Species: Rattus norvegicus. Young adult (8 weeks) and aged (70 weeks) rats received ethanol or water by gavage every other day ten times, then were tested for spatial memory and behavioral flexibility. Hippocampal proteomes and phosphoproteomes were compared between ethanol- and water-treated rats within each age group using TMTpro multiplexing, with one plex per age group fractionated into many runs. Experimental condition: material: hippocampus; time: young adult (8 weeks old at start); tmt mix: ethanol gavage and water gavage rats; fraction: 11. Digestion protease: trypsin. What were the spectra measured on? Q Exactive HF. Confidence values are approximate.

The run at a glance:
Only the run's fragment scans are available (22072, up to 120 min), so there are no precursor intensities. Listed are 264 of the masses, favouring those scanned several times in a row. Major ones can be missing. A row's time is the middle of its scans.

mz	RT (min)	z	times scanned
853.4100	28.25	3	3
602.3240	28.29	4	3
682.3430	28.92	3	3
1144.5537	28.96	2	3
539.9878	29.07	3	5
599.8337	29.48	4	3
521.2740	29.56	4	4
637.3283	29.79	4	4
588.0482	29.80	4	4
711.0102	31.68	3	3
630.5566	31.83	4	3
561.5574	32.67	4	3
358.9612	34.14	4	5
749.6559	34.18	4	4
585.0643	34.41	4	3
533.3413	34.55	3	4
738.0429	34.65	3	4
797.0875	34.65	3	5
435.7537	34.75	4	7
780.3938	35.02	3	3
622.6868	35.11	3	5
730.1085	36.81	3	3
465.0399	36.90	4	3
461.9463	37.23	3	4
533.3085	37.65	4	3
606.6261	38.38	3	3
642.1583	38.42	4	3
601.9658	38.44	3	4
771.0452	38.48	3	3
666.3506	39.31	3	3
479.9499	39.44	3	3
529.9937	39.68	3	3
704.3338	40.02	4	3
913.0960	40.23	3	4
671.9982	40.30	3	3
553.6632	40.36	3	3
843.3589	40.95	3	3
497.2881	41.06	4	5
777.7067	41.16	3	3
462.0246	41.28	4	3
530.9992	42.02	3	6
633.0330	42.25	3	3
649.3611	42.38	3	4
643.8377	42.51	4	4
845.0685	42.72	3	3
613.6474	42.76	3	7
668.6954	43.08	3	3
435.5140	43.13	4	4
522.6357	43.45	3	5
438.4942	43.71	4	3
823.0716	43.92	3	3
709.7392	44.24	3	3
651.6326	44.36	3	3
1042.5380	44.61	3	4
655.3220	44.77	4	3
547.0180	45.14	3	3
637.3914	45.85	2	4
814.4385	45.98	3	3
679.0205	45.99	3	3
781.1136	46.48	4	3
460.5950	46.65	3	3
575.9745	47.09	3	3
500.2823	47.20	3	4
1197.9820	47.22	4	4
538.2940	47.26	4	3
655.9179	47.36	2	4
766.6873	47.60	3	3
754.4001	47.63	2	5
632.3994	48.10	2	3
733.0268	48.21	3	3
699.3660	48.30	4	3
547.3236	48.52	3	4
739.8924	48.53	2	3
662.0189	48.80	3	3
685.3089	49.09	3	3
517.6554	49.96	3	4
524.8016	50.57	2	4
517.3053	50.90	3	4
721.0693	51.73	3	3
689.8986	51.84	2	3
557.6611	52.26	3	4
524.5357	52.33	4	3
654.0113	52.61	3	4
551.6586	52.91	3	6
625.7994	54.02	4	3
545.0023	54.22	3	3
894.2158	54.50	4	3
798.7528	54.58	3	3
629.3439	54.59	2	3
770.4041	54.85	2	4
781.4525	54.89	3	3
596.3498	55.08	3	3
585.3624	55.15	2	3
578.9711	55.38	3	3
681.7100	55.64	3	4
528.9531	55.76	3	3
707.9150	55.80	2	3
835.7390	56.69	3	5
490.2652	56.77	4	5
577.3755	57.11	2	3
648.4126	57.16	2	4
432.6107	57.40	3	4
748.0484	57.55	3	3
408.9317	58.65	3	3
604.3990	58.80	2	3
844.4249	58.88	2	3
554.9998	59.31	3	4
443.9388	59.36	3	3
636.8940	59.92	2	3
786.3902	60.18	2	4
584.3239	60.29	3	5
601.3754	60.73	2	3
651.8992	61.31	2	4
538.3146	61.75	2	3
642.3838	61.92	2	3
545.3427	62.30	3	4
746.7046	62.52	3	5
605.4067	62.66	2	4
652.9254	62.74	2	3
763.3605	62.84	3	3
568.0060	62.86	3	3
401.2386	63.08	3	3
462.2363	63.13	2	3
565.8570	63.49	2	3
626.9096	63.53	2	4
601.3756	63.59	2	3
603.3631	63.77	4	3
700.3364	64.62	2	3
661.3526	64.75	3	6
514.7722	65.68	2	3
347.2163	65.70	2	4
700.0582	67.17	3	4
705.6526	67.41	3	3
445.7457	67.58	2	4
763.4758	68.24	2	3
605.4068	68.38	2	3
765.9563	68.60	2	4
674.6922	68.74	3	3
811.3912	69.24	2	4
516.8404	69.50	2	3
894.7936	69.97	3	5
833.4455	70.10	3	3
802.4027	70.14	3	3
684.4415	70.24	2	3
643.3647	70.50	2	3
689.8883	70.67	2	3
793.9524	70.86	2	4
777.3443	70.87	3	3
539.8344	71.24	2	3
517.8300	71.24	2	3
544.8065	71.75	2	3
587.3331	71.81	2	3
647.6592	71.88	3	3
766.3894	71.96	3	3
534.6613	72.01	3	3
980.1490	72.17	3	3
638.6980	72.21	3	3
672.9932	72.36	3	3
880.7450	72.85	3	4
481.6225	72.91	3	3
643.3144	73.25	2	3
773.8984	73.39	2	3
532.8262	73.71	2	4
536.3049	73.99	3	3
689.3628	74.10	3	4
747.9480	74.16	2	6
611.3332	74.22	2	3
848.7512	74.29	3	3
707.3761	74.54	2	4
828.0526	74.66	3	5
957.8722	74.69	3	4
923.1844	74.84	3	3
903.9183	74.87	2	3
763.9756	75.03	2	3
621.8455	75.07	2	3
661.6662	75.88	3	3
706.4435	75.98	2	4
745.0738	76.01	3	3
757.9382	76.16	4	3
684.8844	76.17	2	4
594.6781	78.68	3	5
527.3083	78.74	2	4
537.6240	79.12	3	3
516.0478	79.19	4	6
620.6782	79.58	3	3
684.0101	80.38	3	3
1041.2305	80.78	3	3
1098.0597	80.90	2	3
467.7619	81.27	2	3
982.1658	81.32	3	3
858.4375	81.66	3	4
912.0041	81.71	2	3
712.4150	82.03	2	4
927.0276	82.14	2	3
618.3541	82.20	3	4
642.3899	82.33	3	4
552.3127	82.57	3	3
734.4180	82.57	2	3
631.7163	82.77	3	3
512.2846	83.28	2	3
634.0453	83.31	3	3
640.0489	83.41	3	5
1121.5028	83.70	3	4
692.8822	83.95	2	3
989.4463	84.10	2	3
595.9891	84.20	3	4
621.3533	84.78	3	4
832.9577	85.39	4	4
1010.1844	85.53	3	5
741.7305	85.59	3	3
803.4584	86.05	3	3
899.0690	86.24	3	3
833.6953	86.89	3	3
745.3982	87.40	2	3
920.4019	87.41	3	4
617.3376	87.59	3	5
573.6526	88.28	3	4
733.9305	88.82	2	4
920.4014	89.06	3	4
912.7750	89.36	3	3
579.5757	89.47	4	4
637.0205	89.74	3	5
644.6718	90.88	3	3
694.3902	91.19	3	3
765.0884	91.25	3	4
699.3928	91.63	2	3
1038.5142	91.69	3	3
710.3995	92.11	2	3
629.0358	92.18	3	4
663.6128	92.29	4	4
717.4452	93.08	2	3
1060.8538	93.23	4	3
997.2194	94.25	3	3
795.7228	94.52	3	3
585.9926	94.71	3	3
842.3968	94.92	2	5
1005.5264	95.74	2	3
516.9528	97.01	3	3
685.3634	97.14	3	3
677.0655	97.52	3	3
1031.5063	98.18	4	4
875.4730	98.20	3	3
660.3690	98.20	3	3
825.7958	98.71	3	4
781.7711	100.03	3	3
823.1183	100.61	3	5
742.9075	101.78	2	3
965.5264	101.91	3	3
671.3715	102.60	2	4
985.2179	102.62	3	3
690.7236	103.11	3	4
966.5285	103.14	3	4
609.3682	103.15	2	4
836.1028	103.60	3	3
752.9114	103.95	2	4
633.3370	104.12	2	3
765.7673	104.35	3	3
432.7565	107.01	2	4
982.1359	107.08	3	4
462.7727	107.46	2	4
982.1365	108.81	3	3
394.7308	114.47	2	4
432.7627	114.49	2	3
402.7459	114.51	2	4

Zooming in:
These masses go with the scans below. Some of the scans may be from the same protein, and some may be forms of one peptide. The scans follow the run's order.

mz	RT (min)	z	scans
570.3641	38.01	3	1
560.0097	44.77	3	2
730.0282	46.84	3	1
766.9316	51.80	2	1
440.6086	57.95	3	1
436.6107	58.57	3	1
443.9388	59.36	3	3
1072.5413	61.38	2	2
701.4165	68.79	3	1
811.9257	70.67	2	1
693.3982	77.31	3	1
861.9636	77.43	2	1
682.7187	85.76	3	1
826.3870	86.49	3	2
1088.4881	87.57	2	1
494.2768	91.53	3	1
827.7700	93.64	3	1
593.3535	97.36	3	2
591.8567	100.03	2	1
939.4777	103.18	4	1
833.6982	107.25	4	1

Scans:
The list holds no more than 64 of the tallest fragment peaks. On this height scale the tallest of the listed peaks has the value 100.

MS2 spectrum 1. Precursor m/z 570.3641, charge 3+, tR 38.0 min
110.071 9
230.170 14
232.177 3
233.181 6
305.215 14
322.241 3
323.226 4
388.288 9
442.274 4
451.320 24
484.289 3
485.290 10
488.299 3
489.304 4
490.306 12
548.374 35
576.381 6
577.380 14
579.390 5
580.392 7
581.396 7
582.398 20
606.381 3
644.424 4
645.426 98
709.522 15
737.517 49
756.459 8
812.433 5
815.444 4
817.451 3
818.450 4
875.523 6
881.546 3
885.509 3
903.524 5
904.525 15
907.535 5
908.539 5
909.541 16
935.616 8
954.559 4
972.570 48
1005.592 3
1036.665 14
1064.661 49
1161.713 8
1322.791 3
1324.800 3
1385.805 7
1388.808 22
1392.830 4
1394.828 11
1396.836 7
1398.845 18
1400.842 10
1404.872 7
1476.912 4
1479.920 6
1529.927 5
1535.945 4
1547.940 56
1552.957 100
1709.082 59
Top hit: (tmtpro)-K(tmtpro)PTEPPK(tmtpro) (confidence 99%)
From: Family with sequence similarity 193, member A (Fam193a, D3ZIG8)
What each peak is:
  645.426 y_3
  1709.082 parent
  737.517 b_1
  1064.661 b_4
  972.570 y_6
  548.374 y_2
  451.320 y_1
  709.522 a_1
  1036.665 a_4
  305.215 cleaved tag
  1161.713 b_5
  756.459 y_4-H2O
  935.616 b_3
  875.523 y_5
  954.559 y_6-H2O

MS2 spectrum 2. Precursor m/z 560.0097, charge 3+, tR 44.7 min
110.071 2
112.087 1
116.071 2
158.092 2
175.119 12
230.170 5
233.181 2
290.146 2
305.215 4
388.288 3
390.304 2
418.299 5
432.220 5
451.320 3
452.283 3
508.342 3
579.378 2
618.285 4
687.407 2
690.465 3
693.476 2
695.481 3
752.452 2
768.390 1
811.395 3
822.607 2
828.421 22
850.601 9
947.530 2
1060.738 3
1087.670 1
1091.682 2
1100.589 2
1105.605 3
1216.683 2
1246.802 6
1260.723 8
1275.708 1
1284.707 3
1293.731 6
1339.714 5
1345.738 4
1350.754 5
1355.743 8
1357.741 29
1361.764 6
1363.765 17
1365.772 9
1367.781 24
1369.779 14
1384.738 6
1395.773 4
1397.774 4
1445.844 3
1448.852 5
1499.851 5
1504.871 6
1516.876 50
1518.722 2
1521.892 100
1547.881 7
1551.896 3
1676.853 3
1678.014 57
Top hit: (tmtpro)-LK(tmtpro)PLGEQER (confidence 99%)
From: Thimet oligopeptidase (Thop1, P24155)
What each peak is:
  1678.014 parent
  828.421 y_7
  175.119 y_1
  850.601 b_2
  1260.723 y_8
  1246.802 b_6
  418.299 b_1
  432.220 y_3
  305.215 cleaved tag
  618.285 y_5
  811.395 y_7-NH3
  1060.738 b_4
  158.092 y_1-NH3
  822.607 a_2
  752.452 b_8++
  390.304 a_1
  112.087 imm. R-NH3

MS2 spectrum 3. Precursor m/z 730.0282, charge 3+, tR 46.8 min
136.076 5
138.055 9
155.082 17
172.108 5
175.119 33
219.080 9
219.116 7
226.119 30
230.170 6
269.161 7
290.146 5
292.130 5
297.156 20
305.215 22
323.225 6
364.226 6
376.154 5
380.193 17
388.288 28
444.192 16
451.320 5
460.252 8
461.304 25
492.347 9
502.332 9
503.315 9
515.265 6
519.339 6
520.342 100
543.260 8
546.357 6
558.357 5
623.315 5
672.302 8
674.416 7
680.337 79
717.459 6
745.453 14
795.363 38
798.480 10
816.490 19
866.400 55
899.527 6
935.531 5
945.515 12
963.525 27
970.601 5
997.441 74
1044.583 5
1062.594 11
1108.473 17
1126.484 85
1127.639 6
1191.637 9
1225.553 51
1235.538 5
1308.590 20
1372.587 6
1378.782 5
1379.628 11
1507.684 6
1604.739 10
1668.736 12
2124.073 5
Top hit: SK(tmtpro)PGAAM(ox)VEMADGYAVDR (confidence 99%)
From: Heterogeneous nuclear ribonucleoprotein L (Hnrnpl, F1LQ48)
What each peak is:
  520.342 b_2
  1126.484 y_10
  680.337 y_6
  997.441 y_9
  866.400 y_8
  1225.553 y_11
  795.363 y_7
  175.119 y_1
  226.119 PGA internal
  963.525 b_7
  305.215 cleaved tag
  297.156 PGAA internal
  1308.590 y_12-CH4SO
  816.490 b_6
  155.082 PG internal
  1108.473 y_10-H2O
  444.192 PGAAM(ox) internal
  745.453 b_5
  945.515 b_7-H2O
  1668.736 y_16
  1379.628 y_13-CH4SO
  1062.594 b_8
  798.480 b_6-H2O
  1604.739 y_16-CH4SO
  503.315 b_2-NH3
  1191.637 b_9
  219.080 AM(ox) internal
  502.332 b_2-H2O
  492.347 a_2
  460.252 y_4
  543.260 PGAAM(ox)V internal
  674.416 b_4
  717.459 a_5
  1372.587 y_12
  1507.684 y_15-CH4SO
  899.527 b_7-CH4SO
  364.226 b_5-H2O++
  1127.639 b_9-CH4SO
  376.154 M(ox)VE internal
  935.531 a_7
  1044.583 b_8-H2O
  292.130 GYA internal
  136.076 imm. Y
  290.146 y_2
  623.315 y_5

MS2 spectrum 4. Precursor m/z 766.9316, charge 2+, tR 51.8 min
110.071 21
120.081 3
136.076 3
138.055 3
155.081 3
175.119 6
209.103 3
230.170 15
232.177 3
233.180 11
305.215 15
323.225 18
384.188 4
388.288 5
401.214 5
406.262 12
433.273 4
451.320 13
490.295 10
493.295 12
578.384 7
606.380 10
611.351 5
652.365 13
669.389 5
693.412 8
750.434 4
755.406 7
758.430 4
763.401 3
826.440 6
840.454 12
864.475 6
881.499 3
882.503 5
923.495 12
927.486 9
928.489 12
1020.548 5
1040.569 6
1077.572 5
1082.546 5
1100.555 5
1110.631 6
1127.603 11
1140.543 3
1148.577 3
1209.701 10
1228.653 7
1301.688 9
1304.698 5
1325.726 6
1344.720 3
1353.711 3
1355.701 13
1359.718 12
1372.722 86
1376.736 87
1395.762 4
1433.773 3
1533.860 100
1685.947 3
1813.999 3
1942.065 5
Top hit: (tmtpro)-TSISGNW(diox)K(tmtpro) (confidence 90%)
From: Synapsin-2 (Syn2, Q63537) (or a close relative)
What each peak is:
  305.215 cleaved tag
  451.320 y_1
  652.365 y_2-NH3
  406.262 b_1
  493.295 b_2
  840.454 y_4
  1127.603 y_7
  606.380 b_3
  927.486 y_5
  693.412 b_4
  578.384 a_3
  864.475 b_6
  1040.569 y_6
  669.389 y_2
  1082.546 b_7
  750.434 b_5

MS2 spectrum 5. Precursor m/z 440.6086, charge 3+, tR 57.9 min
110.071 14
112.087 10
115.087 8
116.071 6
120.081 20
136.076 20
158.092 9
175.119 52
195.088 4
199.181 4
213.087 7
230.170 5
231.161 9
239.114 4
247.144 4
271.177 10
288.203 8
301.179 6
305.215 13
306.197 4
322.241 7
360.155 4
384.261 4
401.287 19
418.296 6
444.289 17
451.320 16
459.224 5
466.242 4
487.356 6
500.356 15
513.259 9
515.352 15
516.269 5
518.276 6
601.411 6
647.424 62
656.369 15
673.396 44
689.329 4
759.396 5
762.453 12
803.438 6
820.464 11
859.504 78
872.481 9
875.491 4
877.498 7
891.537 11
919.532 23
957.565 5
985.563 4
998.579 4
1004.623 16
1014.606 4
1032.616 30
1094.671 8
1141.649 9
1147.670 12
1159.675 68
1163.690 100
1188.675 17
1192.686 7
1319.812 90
Top hit: (tmtpro)-RPDFVLIR (confidence 99%)
From: Synapsin-2 (Syn2, Q63537)
What each peak is:
  1319.812 parent
  859.504 y_7
  647.424 y_5
  175.119 y_1
  673.396 b_3
  1032.616 b_6
  919.532 b_5
  120.081 imm. F
  401.287 y_3
  1004.623 a_6
  500.356 y_4
  656.369 b_3-NH3
  305.215 cleaved tag
  762.453 y_6
  820.464 b_4
  891.537 a_5
  271.177 y_2-NH3
  112.087 imm. R-NH3
  231.161 b_1++
  158.092 y_1-NH3
  288.203 y_2
  213.087 PD internal
  803.438 b_4-NH3
  459.224 PDFV internal
  384.261 y_3-NH3
  360.155 PDF internal
  1014.606 b_6-H2O
  247.144 FV internal

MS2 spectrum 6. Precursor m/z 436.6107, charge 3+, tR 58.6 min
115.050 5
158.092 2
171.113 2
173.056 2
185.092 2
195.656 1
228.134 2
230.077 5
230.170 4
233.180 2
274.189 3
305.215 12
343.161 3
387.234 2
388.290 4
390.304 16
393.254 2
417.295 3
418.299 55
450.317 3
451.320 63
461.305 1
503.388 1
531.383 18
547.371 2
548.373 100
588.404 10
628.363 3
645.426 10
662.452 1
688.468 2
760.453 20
Top hit: (tmtpro)-ILGGDPK(tmtpro) (confidence 99%)
From: WD repeat-containing protein 1 (Wdr1, Q5RKI0)
What each peak is:
  548.373 y_2
  451.320 y_1
  418.299 b_1
  760.453 b_5
  531.383 b_2
  390.304 a_1
  305.215 cleaved tag
  645.426 b_4
  588.404 b_3
  230.077 GGD internal
  115.050 GG internal
  343.161 LGGD internal
  171.113 LG internal
  173.056 GD internal
  228.134 LGG internal
  503.388 a_2

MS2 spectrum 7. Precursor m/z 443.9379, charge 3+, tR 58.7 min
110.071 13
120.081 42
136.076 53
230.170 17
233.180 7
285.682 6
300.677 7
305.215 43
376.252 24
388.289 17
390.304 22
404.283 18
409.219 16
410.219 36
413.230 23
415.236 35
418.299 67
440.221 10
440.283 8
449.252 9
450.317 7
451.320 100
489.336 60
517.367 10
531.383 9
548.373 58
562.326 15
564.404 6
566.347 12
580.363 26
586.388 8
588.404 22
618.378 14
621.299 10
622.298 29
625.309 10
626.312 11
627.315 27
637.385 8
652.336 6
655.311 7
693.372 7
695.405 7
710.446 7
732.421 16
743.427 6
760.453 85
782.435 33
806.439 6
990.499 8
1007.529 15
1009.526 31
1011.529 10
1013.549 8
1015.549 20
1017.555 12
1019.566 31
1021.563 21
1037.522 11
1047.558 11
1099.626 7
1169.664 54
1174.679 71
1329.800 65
Against scan 6, the neutral mass is about 21.98 Da heavier. Shared peaks include scan 6's b_1, b_2, b_3, y_1 and y_2. Shifted by that mass: scan 6's b_5 to 782.435.
Top hit: (tmtpro)-ILGGDPK(tmtpro) + a sodium ion in place of a proton (+21.982 Da) (site open) (confidence 90%)
From: WD repeat-containing protein 1 (Wdr1, Q5RKI0)
What each peak is:
  451.320 y_1
  418.299 b_1
  1329.800 parent
  548.373 y_2
  305.215 cleaved tag
  782.435 b_5
  588.404 b_3
  390.304 a_1
  531.383 b_2

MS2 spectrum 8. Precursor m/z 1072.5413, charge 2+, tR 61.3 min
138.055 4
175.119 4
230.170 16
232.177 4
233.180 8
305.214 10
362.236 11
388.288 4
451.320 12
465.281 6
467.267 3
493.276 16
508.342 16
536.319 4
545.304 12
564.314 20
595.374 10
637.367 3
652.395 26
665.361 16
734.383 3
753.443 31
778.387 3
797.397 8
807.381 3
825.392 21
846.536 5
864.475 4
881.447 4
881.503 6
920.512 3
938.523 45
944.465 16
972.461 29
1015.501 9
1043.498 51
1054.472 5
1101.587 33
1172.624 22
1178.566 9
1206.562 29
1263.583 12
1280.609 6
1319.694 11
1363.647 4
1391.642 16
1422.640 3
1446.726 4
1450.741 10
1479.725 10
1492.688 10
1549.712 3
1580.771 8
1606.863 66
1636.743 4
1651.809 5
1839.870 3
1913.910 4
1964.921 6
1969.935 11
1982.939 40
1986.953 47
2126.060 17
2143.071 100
Top hit: (tmtpro)-GMATC(cam)FAYGQTGSGK(tmtpro) (confidence 99%)
From: Kinesin-like protein KIF2A (Kif2a, Q9WV63) (or a close relative)
What each peak is:
  1043.498 b_7
  938.523 y_7
  1101.587 y_8
  753.443 y_5
  972.461 b_6
  1206.562 b_8
  652.395 y_4
  1172.624 y_9
  825.392 b_5
  564.314 b_3
  493.276 b_2
  665.361 b_4
  1391.642 b_10
  944.465 a_6
  508.342 y_2
  1263.583 b_9
  451.320 y_1
  362.236 b_1
  1319.694 y_10
  305.214 cleaved tag
  595.374 y_3
  1492.688 b_11
  1479.725 y_11
  1178.566 a_8
  1015.501 a_7
  797.397 a_5
  1580.771 y_12
  881.503 y_6
  465.281 a_2
  1651.809 y_13
  1636.743 b_13
  536.319 a_3
  864.475 y_6-NH3
  1363.647 a_10
  1549.712 b_12
  807.381 b_5-H2O
  920.512 y_7-H2O
  637.367 a_4

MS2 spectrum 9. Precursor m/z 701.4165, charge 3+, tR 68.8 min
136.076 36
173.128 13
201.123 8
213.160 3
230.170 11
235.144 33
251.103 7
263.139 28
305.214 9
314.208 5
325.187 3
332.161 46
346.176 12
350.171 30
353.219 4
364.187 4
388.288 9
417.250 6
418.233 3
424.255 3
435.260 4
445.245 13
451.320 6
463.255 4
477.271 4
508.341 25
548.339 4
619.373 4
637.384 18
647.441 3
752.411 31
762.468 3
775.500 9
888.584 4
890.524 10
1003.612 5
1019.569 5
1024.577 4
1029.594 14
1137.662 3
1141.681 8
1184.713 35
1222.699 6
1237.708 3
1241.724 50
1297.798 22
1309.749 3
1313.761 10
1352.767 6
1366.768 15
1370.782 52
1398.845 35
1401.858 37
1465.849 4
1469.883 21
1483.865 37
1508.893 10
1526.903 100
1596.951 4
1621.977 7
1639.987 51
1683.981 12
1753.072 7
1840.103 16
Top hit: VYSILGATLK(tmtpro)DEGK(tmtpro) (confidence 99%)
From: WD repeat-containing protein 1 (Wdr1, Q5RKI0)
What each peak is:
  1526.903 y_9
  1639.987 y_10
  332.161 b_3-H2O
  136.076 imm. Y
  1398.845 y_7
  1184.713 y_5
  235.144 a_2
  752.411 y_4
  350.171 b_3
  263.139 b_2
  508.341 y_2
  1297.798 y_6
  1469.883 y_8
  637.384 y_3
  1840.103 y_12
  445.245 b_4-H2O
  173.128 SI-CO internal
  346.176 YSI-H2O internal
  1508.893 y_9-H2O
  305.214 cleaved tag
  201.123 SI internal
  251.103 YS internal
  1753.072 y_11
  1621.977 y_10-H2O
  451.320 y_1
  314.208 SIL internal
  548.339 K(tmtpro)D internal
  619.373 y_3-H2O
  364.187 YSI internal
  435.260 a_4
  463.255 b_4
  1465.849 b_11
  477.271 YSIL internal
  647.441 TLK(tmtpro) internal
  762.468 TLK(tmtpro)D internal

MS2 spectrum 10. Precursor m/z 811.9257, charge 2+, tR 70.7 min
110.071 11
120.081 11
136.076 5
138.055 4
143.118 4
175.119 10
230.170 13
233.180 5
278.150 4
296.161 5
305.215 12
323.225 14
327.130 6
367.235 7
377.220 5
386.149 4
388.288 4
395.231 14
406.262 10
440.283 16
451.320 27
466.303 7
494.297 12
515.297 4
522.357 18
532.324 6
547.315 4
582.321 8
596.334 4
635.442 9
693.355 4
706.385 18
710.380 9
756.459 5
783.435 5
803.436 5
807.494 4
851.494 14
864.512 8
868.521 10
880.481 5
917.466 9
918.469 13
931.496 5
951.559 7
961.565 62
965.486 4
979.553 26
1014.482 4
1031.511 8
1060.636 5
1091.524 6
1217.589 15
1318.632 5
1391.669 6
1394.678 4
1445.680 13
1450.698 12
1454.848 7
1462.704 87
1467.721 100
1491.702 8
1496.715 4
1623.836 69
Top hit: (tmtpro)-TWNPQC(cam)PIFR (confidence 90%)
From: P2X purinoceptor 7 (P2rx7, Q64663)
What each peak is:
  706.385 b_3
  1217.589 y_9
  305.215 cleaved tag
  120.081 imm. F
  175.119 y_1
  406.262 b_1
  917.466 y_7
  1031.511 y_8
  532.324 y_4
  1091.524 b_6
  931.496 b_5
  803.436 b_4
  1014.482 y_8-NH3
  515.297 y_4-NH3

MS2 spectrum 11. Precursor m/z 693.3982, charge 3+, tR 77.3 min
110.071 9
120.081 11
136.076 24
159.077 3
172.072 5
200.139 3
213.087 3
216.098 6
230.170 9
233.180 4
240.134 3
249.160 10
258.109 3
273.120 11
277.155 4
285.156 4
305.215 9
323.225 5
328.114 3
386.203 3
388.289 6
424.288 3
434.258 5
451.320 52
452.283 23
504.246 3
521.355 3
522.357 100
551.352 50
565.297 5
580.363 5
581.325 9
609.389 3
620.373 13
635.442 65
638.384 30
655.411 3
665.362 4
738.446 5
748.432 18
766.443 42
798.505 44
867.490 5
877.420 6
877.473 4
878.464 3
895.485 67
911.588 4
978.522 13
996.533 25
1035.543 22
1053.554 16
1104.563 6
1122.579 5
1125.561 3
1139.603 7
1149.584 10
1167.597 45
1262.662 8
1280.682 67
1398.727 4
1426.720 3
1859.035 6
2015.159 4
Top hit: (tmtpro)-FVSQETGNLYIAK(tmtpro) (confidence 99%)
From: Contactin-4 (Cntn4, Q62845)
What each peak is:
  522.357 y_2
  895.485 b_5
  1280.682 b_9
  635.442 y_3
  451.320 y_1
  551.352 b_2
  1167.597 b_8
  798.505 y_4
  766.443 b_4
  638.384 b_3
  996.533 b_6
  136.076 imm. Y
  452.283 b_1
  1035.543 b_7-H2O
  748.432 b_4-H2O
  1053.554 b_7
  978.522 b_6-H2O
  620.373 b_3-H2O
  120.081 imm. F
  273.120 TGN internal
  1149.584 b_8-H2O
  249.160 LY-CO internal
  305.215 cleaved tag
  1262.662 b_9-H2O
  1139.603 a_8
  216.098 SQ internal
  738.446 a_4
  172.072 GN internal
  867.490 a_5
  277.155 LY internal
  285.156 GNL internal
  911.588 y_5
  877.473 b_5-H2O
  258.109 QE internal
  386.203 TGNL internal
  1426.720 b_10-NH3
  159.077 TG internal
  878.464 b_5-NH3
  424.288 a_1

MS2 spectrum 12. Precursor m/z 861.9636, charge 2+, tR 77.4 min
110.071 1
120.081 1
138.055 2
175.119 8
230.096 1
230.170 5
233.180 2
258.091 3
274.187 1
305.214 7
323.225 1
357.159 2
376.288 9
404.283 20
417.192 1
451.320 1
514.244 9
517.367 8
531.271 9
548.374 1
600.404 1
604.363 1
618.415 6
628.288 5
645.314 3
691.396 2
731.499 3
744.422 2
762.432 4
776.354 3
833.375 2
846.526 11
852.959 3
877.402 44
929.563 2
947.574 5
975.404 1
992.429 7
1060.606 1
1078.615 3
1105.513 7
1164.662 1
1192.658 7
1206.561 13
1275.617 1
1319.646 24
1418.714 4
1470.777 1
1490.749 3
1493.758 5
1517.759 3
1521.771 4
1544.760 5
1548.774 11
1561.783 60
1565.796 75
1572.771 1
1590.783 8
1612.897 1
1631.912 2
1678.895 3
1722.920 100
Top hit: (tmtpro)-VLTLDTMNPC(cam)VR (confidence 99%)
From: Alanine aminotransferase 1 (Gpt, P25409)
What each peak is:
  1722.920 parent
  877.402 y_7
  1319.646 y_11
  404.283 b_1
  1206.561 y_10
  846.526 b_5
  514.244 y_4-NH3
  531.271 y_4
  376.288 a_1
  517.367 b_2
  175.119 y_1
  992.429 y_8
  1192.658 b_8
  1105.513 y_9
  305.214 cleaved tag
  618.415 b_3
  947.574 b_6
  628.288 y_5-NH3
  1078.615 b_7
  776.354 y_6
  731.499 b_4
  645.314 y_5
  852.959 parent-H2O++
  357.159 PC(cam)V internal
  929.563 b_6-H2O
  975.404 y_8-NH3
  274.187 y_2
  1060.606 b_7-H2O
  600.404 b_3-H2O
  1164.662 a_8
  417.192 y_3-NH3

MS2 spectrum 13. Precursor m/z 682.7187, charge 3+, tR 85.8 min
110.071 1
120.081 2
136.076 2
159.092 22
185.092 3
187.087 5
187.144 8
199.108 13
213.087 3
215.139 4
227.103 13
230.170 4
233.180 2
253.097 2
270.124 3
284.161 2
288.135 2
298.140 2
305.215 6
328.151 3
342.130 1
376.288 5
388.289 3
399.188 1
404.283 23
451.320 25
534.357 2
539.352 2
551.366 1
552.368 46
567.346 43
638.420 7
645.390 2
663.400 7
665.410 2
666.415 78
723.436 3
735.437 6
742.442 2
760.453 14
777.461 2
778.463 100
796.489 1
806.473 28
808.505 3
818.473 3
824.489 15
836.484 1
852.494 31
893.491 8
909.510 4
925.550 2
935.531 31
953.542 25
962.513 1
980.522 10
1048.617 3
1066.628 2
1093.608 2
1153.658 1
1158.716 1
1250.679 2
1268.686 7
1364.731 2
Top hit: (tmtpro)-VYVWTLSDPETK(tmtpro) (confidence 99%)
From: WD repeat-containing protein 1 (Wdr1, Q5RKI0)
What each peak is:
  778.463 y_4
  666.415 b_3
  552.368 y_2
  567.346 b_2
  852.494 b_4
  935.531 b_5-H2O
  451.320 y_1
  953.542 b_5
  404.283 b_1
  159.092 imm. W
  760.453 y_4-H2O
  227.103 PE internal
  199.108 PE-CO internal
  980.522 y_6
  893.491 y_5
  187.144 TL-CO internal
  638.420 a_3
  1268.686 b_8
  663.400 y_3-H2O
  305.215 cleaved tag
  376.288 a_1
  215.139 TL internal
  328.151 PET internal
  185.092 DP-CO internal
  270.124 WT-H2O internal
  213.087 DP internal
  1048.617 b_6-H2O
  136.076 imm. Y
  1066.628 b_6
  539.352 a_2
  288.135 WT internal
  534.357 y_2-H2O
  925.550 a_5
  1093.608 y_7
  1250.679 b_8-H2O
  962.513 y_6-H2O
  342.130 DPE internal
  1153.658 b_7

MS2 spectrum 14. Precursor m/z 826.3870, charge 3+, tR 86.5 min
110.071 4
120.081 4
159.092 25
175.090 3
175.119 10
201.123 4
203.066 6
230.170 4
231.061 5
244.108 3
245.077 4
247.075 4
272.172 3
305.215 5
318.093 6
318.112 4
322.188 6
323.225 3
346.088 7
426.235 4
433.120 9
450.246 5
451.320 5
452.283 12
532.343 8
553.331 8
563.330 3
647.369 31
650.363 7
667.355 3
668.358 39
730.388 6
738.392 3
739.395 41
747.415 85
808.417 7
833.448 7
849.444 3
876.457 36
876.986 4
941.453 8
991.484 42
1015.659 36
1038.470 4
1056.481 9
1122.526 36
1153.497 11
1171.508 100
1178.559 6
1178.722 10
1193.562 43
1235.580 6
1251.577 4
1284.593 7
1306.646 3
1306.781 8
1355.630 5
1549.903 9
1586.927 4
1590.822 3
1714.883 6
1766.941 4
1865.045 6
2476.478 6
Top hit: (tmtpro)-FTDASDDDIAMDEPSLQFR (confidence 99%)
From: FERM domain-containing protein 8 (Frmd8, Q5U2R3)
What each peak is:
  1171.508 b_8
  747.415 y_6
  1193.562 y_10
  991.484 y_8
  739.395 b_4
  668.358 b_3
  1122.526 y_9
  876.457 y_7
  452.283 b_1
  1153.497 b_8-H2O
  175.119 y_1
  1056.481 b_7
  433.120 SDDD internal
  941.453 b_6
  553.331 b_2
  346.088 DDD internal
  808.417 b_5-H2O
  1284.593 b_9
  650.363 y_5
  203.066 SD internal
  322.188 y_2
  318.093 SDD internal
  730.388 y_6-NH3
  450.246 y_3
  1355.630 b_10
  305.215 cleaved tag
  231.061 DD internal
  201.123 SL internal
  245.077 DE internal
  426.235 PSLQ internal
  247.075 MD internal
  1038.470 b_7-H2O
  120.081 imm. F
  318.112 AMD internal
  563.330 y_4
  1306.646 y_11

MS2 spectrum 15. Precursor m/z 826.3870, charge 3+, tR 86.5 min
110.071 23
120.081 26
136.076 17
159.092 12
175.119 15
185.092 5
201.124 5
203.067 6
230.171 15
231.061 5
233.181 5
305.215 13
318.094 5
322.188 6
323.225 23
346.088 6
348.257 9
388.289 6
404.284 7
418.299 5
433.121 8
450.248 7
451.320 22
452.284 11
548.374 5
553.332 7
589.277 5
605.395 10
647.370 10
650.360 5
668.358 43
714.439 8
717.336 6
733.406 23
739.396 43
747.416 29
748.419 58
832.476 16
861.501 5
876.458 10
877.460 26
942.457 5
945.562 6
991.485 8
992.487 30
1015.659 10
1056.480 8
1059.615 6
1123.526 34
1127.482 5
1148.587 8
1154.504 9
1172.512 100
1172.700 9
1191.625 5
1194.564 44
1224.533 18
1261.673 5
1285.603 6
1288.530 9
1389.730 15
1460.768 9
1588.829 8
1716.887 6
Same precursor as scan 14 and at about the same time. The peaks in common include scan 14's b_7, y_1, y_2, y_3, y_5, y_6, y_7 and y_8.
Top hit: (tmtpro)-FTDASDDDIAMDEPSLQFR (confidence 99%)
From: FERM domain-containing protein 8 (Frmd8, Q5U2R3)
What each peak is:
  668.358 b_3
  739.396 b_4
  747.416 y_6
  120.081 imm. F
  175.119 y_1
  305.215 cleaved tag
  452.284 b_1
  876.458 y_7
  1056.480 b_7
  433.121 SDDD internal
  991.485 y_8
  553.332 b_2
  450.248 y_3
  346.088 DDD internal
  322.188 y_2
  318.094 SDD internal
  650.360 y_5

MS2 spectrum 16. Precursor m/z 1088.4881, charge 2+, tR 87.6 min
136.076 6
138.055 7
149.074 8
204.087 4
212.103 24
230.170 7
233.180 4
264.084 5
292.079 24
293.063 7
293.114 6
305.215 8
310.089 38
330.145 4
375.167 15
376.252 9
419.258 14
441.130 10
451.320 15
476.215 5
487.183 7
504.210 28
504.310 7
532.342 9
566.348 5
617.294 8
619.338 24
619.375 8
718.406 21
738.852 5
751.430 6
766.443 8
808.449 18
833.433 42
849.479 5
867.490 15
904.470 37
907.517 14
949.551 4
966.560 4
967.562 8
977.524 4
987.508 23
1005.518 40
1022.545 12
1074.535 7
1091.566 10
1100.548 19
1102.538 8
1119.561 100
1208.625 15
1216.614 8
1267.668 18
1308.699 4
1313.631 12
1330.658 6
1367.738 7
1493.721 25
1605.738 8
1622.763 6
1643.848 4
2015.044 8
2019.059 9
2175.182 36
Top hit: (tmtpro)-AQDVDATNPNYEIMC(cam)M (confidence 99%)
From: Kinesin-like protein KIF2A (Kif2a, Q9WV63)
What each peak is:
  1119.561 b_8
  833.433 b_5
  1005.518 b_7
  310.089 y_2
  904.470 b_6
  504.210 PNYE internal
  1493.721 b_11
  212.103 NP internal
  619.338 b_3
  292.079 y_2-H2O
  987.508 b_7-H2O
  718.406 b_4
  375.167 PNY internal
  1313.631 b_10-NH3
  1091.566 a_8
  441.130 y_3
  376.252 b_1
  1605.738 b_12-NH3
  305.215 cleaved tag
  617.294 PNYEI internal
  1216.614 b_9
  1102.538 b_8-NH3
  504.310 b_2
  1622.763 b_12
  293.114 YE internal
  1330.658 b_10
  136.076 imm. Y
  977.524 a_7

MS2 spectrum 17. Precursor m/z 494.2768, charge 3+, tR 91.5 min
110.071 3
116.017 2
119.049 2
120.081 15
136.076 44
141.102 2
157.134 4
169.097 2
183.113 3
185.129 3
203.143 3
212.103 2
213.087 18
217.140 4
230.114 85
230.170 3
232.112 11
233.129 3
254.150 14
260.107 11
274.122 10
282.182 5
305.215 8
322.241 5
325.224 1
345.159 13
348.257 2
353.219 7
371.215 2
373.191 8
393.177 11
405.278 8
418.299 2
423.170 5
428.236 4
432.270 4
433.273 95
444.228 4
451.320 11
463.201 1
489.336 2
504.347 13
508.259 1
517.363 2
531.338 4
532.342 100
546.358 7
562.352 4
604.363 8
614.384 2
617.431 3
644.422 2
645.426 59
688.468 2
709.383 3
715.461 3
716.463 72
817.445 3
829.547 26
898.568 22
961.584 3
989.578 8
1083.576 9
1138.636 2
Top hit: (tmtpro)-QVLALC(cam)VYPN (confidence 99%)
From: Alanine aminotransferase 1 (Gpt, P25409)
What each peak is:
  532.342 b_2
  433.273 b_1
  230.114 y_2
  716.463 b_4
  645.426 b_3
  136.076 imm. Y
  829.547 b_5
  213.087 y_2-NH3
  345.159 ALC(cam) internal
  504.347 a_2
  393.177 y_3
  260.107 C(cam)V internal
  232.112 C(cam)V-CO internal
  274.122 LC(cam) internal
  373.191 LC(cam)V internal
  989.578 b_6
  405.278 a_1
  305.215 cleaved tag
  423.170 C(cam)VY internal
  157.134 LA-CO internal
  444.228 ALC(cam)V internal
  185.129 LA internal
  961.584 a_6
  617.431 a_3
  688.468 a_4
  212.103 y_2-H2O

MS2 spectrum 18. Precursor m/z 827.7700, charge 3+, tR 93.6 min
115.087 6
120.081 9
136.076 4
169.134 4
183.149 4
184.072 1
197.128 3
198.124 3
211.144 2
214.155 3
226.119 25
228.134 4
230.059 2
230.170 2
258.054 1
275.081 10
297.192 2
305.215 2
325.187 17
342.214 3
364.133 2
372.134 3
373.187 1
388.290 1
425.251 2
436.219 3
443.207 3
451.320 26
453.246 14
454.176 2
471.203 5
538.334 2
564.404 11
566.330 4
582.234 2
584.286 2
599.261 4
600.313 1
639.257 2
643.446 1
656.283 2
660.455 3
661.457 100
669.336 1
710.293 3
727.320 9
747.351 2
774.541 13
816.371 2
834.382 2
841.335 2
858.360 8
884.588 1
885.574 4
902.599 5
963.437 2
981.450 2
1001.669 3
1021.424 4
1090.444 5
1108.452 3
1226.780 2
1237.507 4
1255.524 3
Top hit: C(cam)NPVQGAMYSFPQVQLPLK(tmtpro) (confidence 99%)
From: Alanine aminotransferase 1 (Gpt, P25409)
What each peak is:
  661.457 y_3
  451.320 y_1
  226.119 PQ internal
  325.187 PVQ internal
  453.246 PQVQ internal
  774.541 y_4
  564.404 y_2
  275.081 b_2
  120.081 imm. F
  727.320 b_7
  858.360 b_8
  1090.444 b_10-H2O
  902.599 y_5
  471.203 b_4
  228.134 VQ internal
  136.076 imm. Y
  1021.424 b_9
  183.149 LP-CO internal
  1237.507 b_11-H2O
  566.330 PQVQL internal
  169.134 PV-CO internal
  885.574 y_5-NH3
  599.261 b_5
  198.124 PQ-CO internal
  443.207 a_4
  710.293 b_7-NH3
  372.134 b_3
  197.128 PV internal
  1001.669 y_6
  1255.524 b_11
  1108.452 b_10
  1226.780 y_8
  639.257 b_6-NH3
  584.286 PVQGAM internal
  305.215 cleaved tag
  841.335 b_8-NH3
  454.176 b_4-NH3
  582.234 b_5-NH3
  211.144 LP internal
  656.283 b_6
  258.054 b_2-NH3
  373.187 FPQ internal
  643.446 y_3-H2O

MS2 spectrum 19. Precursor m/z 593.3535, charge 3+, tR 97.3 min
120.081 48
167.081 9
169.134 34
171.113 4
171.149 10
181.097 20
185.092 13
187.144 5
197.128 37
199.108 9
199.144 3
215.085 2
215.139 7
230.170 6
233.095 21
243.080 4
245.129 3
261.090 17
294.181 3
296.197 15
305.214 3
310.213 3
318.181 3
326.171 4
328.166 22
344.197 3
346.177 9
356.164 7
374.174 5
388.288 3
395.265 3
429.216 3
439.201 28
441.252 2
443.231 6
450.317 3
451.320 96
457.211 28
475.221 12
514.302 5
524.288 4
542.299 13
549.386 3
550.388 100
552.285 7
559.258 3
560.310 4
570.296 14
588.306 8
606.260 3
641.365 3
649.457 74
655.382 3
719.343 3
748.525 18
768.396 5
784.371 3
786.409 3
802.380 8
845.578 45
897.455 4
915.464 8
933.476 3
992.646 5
Top hit: EMLTLPTFPVVVK(tmtpro) (confidence 99%)
From: Synapsin-2 (Syn2, Q63537)
What each peak is:
  550.388 y_2
  451.320 y_1
  649.457 y_3
  120.081 imm. F
  845.578 y_5
  197.128 PV internal
  169.134 PV-CO internal
  457.211 b_4-H2O
  233.095 a_2
  181.097 PT-H2O internal
  748.525 y_4
  261.090 b_2
  296.197 PVV internal
  570.296 b_5-H2O
  542.299 PTFPV internal
  475.221 b_4
  171.149 VV-CO internal
  346.177 a_3
  199.108 PT internal
  915.464 b_8-H2O
  588.306 b_5
  215.139 LT internal
  356.164 b_3-H2O
  443.231 PTFP internal
  768.396 b_7-H2O
  374.174 b_3
  992.646 y_6
  187.144 LT-CO internal
  243.080 b_2-H2O
  560.310 a_5
  171.113 PT-CO internal
  641.365 PTFPVV internal
  245.129 FP internal
  933.476 b_8
  305.214 cleaved tag
  344.197 FPV internal
  199.144 VV internal
  786.409 b_7
  395.265 PVVV internal

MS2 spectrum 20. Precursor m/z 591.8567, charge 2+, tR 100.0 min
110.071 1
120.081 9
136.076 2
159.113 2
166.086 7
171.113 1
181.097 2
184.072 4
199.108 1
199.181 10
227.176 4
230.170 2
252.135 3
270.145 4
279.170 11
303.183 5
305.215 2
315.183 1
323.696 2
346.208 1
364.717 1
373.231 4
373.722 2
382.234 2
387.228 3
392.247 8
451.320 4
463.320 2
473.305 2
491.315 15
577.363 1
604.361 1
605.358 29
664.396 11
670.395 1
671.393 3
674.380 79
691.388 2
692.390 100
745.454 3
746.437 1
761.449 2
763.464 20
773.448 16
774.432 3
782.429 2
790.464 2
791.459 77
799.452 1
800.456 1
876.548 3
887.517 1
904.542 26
Top hit: (tmtpro)-SVNSVLLF (confidence 95%)
From: Heterogeneous nuclear ribonucleoprotein L (Hnrnpl, F1LQ48)
What each peak is:
  692.390 b_4
  674.380 b_4-H2O
  791.459 b_5
  605.358 b_3
  904.542 b_6
  763.464 a_5
  773.448 b_5-H2O
  491.315 b_2
  279.170 y_2
  664.396 a_4
  199.181 LL-CO internal
  120.081 imm. F
  392.247 b_1
  166.086 y_1
  227.176 LL internal
  876.548 a_6
  774.432 b_5-NH3
  305.215 cleaved tag
  473.305 b_2-H2O
  463.320 a_2
  577.363 a_3
  887.517 b_6-NH3

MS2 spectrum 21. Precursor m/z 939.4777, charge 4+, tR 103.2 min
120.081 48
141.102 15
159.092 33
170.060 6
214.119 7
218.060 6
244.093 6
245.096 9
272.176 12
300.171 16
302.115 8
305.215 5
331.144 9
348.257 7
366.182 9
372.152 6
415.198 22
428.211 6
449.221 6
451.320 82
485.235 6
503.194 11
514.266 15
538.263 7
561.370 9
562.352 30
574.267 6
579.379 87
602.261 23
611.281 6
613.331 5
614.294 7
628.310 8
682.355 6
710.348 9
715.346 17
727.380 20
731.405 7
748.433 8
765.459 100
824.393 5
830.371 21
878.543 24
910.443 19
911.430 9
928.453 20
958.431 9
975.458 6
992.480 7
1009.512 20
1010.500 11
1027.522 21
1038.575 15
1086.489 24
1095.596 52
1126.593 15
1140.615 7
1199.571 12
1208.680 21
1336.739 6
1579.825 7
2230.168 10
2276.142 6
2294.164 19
Top hit: IWDVNVNSVVSTFPM(ox)GSNVLDQQLGC(cam)LWQK(tmtpro) (confidence 85%); or IWDVNVNSVVSTFP(ox)MGSNVLDQQLGC(cam)LWQK(tmtpro) (confidence 10%)
From: WD repeat-containing protein 1 (Wdr1, Q5RKI0)
What each peak is, taking the likeliest candidate:
  765.459 y_3
  579.379 y_2
  451.320 y_1
  1095.596 y_6
  120.081 imm. F
  159.092 imm. W
  562.352 y_2-NH3
  878.543 y_4
  602.261 PM(ox)GSNV internal
  415.198 b_3
  1027.522 b_9
  1208.680 y_7
  928.453 b_8
  1009.512 b_9-H2O
  727.380 b_6
  910.443 b_8-H2O
  2294.164 y_17
  300.171 b_2
  1038.575 y_5
  514.266 b_4
  1126.593 b_10
  272.176 a_2
  503.194 PM(ox)GSN internal
  1010.500 b_9-NH3
  2230.168 y_17-CH4SO
  245.096 PM(ox) internal
  710.348 b_6-NH3
  561.370 y_2-H2O
  911.430 b_8-NH3
  331.144 LGC(cam) internal
  628.310 b_5
  748.433 y_3-NH3
  302.115 WD internal
  1579.825 y_10
  214.119 VN internal
  244.093 DQ internal
  611.281 b_5-NH3
  428.211 DVNV internal
  2276.142 y_17-H2O
  372.152 DQQ internal
  218.060 GC(cam) internal
  485.235 LDQQ internal
  1336.739 y_8
  824.393 b_7-NH3
  305.215 cleaved tag

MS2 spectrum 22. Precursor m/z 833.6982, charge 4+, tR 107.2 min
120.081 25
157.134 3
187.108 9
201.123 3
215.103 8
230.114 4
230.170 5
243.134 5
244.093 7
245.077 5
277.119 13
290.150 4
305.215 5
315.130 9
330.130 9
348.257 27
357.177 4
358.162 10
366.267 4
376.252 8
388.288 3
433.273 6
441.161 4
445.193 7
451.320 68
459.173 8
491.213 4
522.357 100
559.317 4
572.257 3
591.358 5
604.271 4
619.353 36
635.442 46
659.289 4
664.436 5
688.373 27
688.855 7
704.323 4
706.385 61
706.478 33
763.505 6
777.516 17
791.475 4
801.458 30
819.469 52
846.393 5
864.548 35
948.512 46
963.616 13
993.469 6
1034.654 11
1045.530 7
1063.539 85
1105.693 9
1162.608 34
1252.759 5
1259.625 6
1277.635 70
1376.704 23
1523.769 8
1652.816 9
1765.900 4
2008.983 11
Top hit: (tmtpro)-AGWSLEDVDVFEINEAFAAVSAAIAK(tmtpro) (confidence 99%)
From: Acetyl-CoA acetyltransferase, cytosolic (Acat2, Q5XI22)
What each peak is:
  522.357 y_2
  1063.539 b_7
  1277.635 b_9
  451.320 y_1
  706.385 b_4
  819.469 b_5
  948.512 b_6
  635.442 y_3
  619.353 b_3
  864.548 y_6
  1162.608 b_8
  706.478 y_4
  801.458 b_5-H2O
  348.257 a_1
  688.373 b_4-H2O
  120.081 imm. F
  1376.704 b_10
  777.516 y_5
  963.616 y_7
  277.119 FE internal
  1034.654 y_8
  2008.983 b_15
  358.162 LED internal
  330.130 DVD internal
  1105.693 y_9
  187.108 VS internal
  315.130 NEA internal
  1652.816 b_12
  1523.769 b_11
  459.173 EDVD internal
  215.103 DV internal
  376.252 b_1
  1045.530 b_7-H2O
  445.193 SLED internal
  244.093 NE internal
  433.273 b_2
  1259.625 b_9-H2O
  591.358 a_3
  245.077 ED internal
  1252.759 y_10
  243.134 LE internal
  305.215 cleaved tag
  1765.900 b_13
  357.177 EIN internal
  290.150 AFA internal
  791.475 a_5
  491.213 DVFE internal
  230.114 SAA internal
  201.123 SL internal

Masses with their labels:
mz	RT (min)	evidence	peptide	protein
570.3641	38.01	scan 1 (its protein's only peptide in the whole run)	(tmtpro)-K(tmtpro)PTEPPK(tmtpro)	Fam193a (rests on one peptide)
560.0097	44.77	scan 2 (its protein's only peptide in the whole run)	(tmtpro)-LK(tmtpro)PLGEQER	Thop1 (rests on one peptide)
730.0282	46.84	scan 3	SK(tmtpro)PGAAM(ox)VEMADGYAVDR	Hnrnpl
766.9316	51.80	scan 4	(tmtpro)-TSISGNW(diox)K(tmtpro)	Syn2 (or a close relative)
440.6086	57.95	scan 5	(tmtpro)-RPDFVLIR	Syn2
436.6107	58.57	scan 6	(tmtpro)-ILGGDPK(tmtpro)	Wdr1
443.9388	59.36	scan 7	(tmtpro)-ILGGDPK(tmtpro) and a sodium ion in place of a proton (+21.982 Da), position not fixed by the fragments	Wdr1
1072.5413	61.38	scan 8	(tmtpro)-GMATC(cam)FAYGQTGSGK(tmtpro)	Kif2a (or a close relative)
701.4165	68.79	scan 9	VYSILGATLK(tmtpro)DEGK(tmtpro)	Wdr1
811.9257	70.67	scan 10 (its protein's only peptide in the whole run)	(tmtpro)-TWNPQC(cam)PIFR	P2rx7 (rests on one peptide)
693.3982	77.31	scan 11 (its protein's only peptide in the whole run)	(tmtpro)-FVSQETGNLYIAK(tmtpro)	Cntn4 (rests on one peptide)
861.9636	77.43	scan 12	(tmtpro)-VLTLDTMNPC(cam)VR	Gpt
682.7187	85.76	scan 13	(tmtpro)-VYVWTLSDPETK(tmtpro)	Wdr1
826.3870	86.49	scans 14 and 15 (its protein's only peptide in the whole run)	(tmtpro)-FTDASDDDIAMDEPSLQFR	Frmd8 (rests on one peptide)
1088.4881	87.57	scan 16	(tmtpro)-AQDVDATNPNYEIMC(cam)M	Kif2a
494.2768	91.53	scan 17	(tmtpro)-QVLALC(cam)VYPN	Gpt
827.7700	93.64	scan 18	C(cam)NPVQGAMYSFPQVQLPLK(tmtpro)	Gpt
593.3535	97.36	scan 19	EMLTLPTFPVVVK(tmtpro)	Syn2
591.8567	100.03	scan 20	(tmtpro)-SVNSVLLF	Hnrnpl
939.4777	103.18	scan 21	IWDVNVNSVVSTFPM(ox)GSNVLDQQLGC(cam)LWQK(tmtpro) (site uncertain)	Wdr1
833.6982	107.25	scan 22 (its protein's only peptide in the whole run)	(tmtpro)-AGWSLEDVDVFEINEAFAAVSAAIAK(tmtpro)	Acat2 (rests on one peptide)

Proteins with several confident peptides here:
- Scans 3 and 20: 2 peptides of Heterogeneous nuclear ribonucleoprotein L (Hnrnpl, F1LQ48). These scans cover residues 187-194 and 451-468 of its 623 residues.
- Scans 4, 5 and 19: 3 peptides of Synapsin-2 (Syn2, Q63537). These scans cover residues 180-187, 258-270 and 330-337 of its 586 residues. 1 of the peptides could also come from a close relative.
- Scans 6, 7, 9, 13 and 21: 4 peptides of WD repeat-containing protein 1 (Wdr1, Q5RKI0). These scans cover residues 22-28, 260-289, 471-484 and 556-567 of its 606 residues.
- Scans 8 and 16: 2 peptides of Kinesin-like protein KIF2A (Kif2a, Q9WV63). These scans cover residues 184-199 and 304-318 of its 705 residues. 1 of the peptides could also come from a close relative.
- Scans 12, 17 and 18: 3 peptides of Alanine aminotransferase 1 (Gpt, P25409). These scans cover residues 20-31, 84-93 and 405-423 of its 496 residues.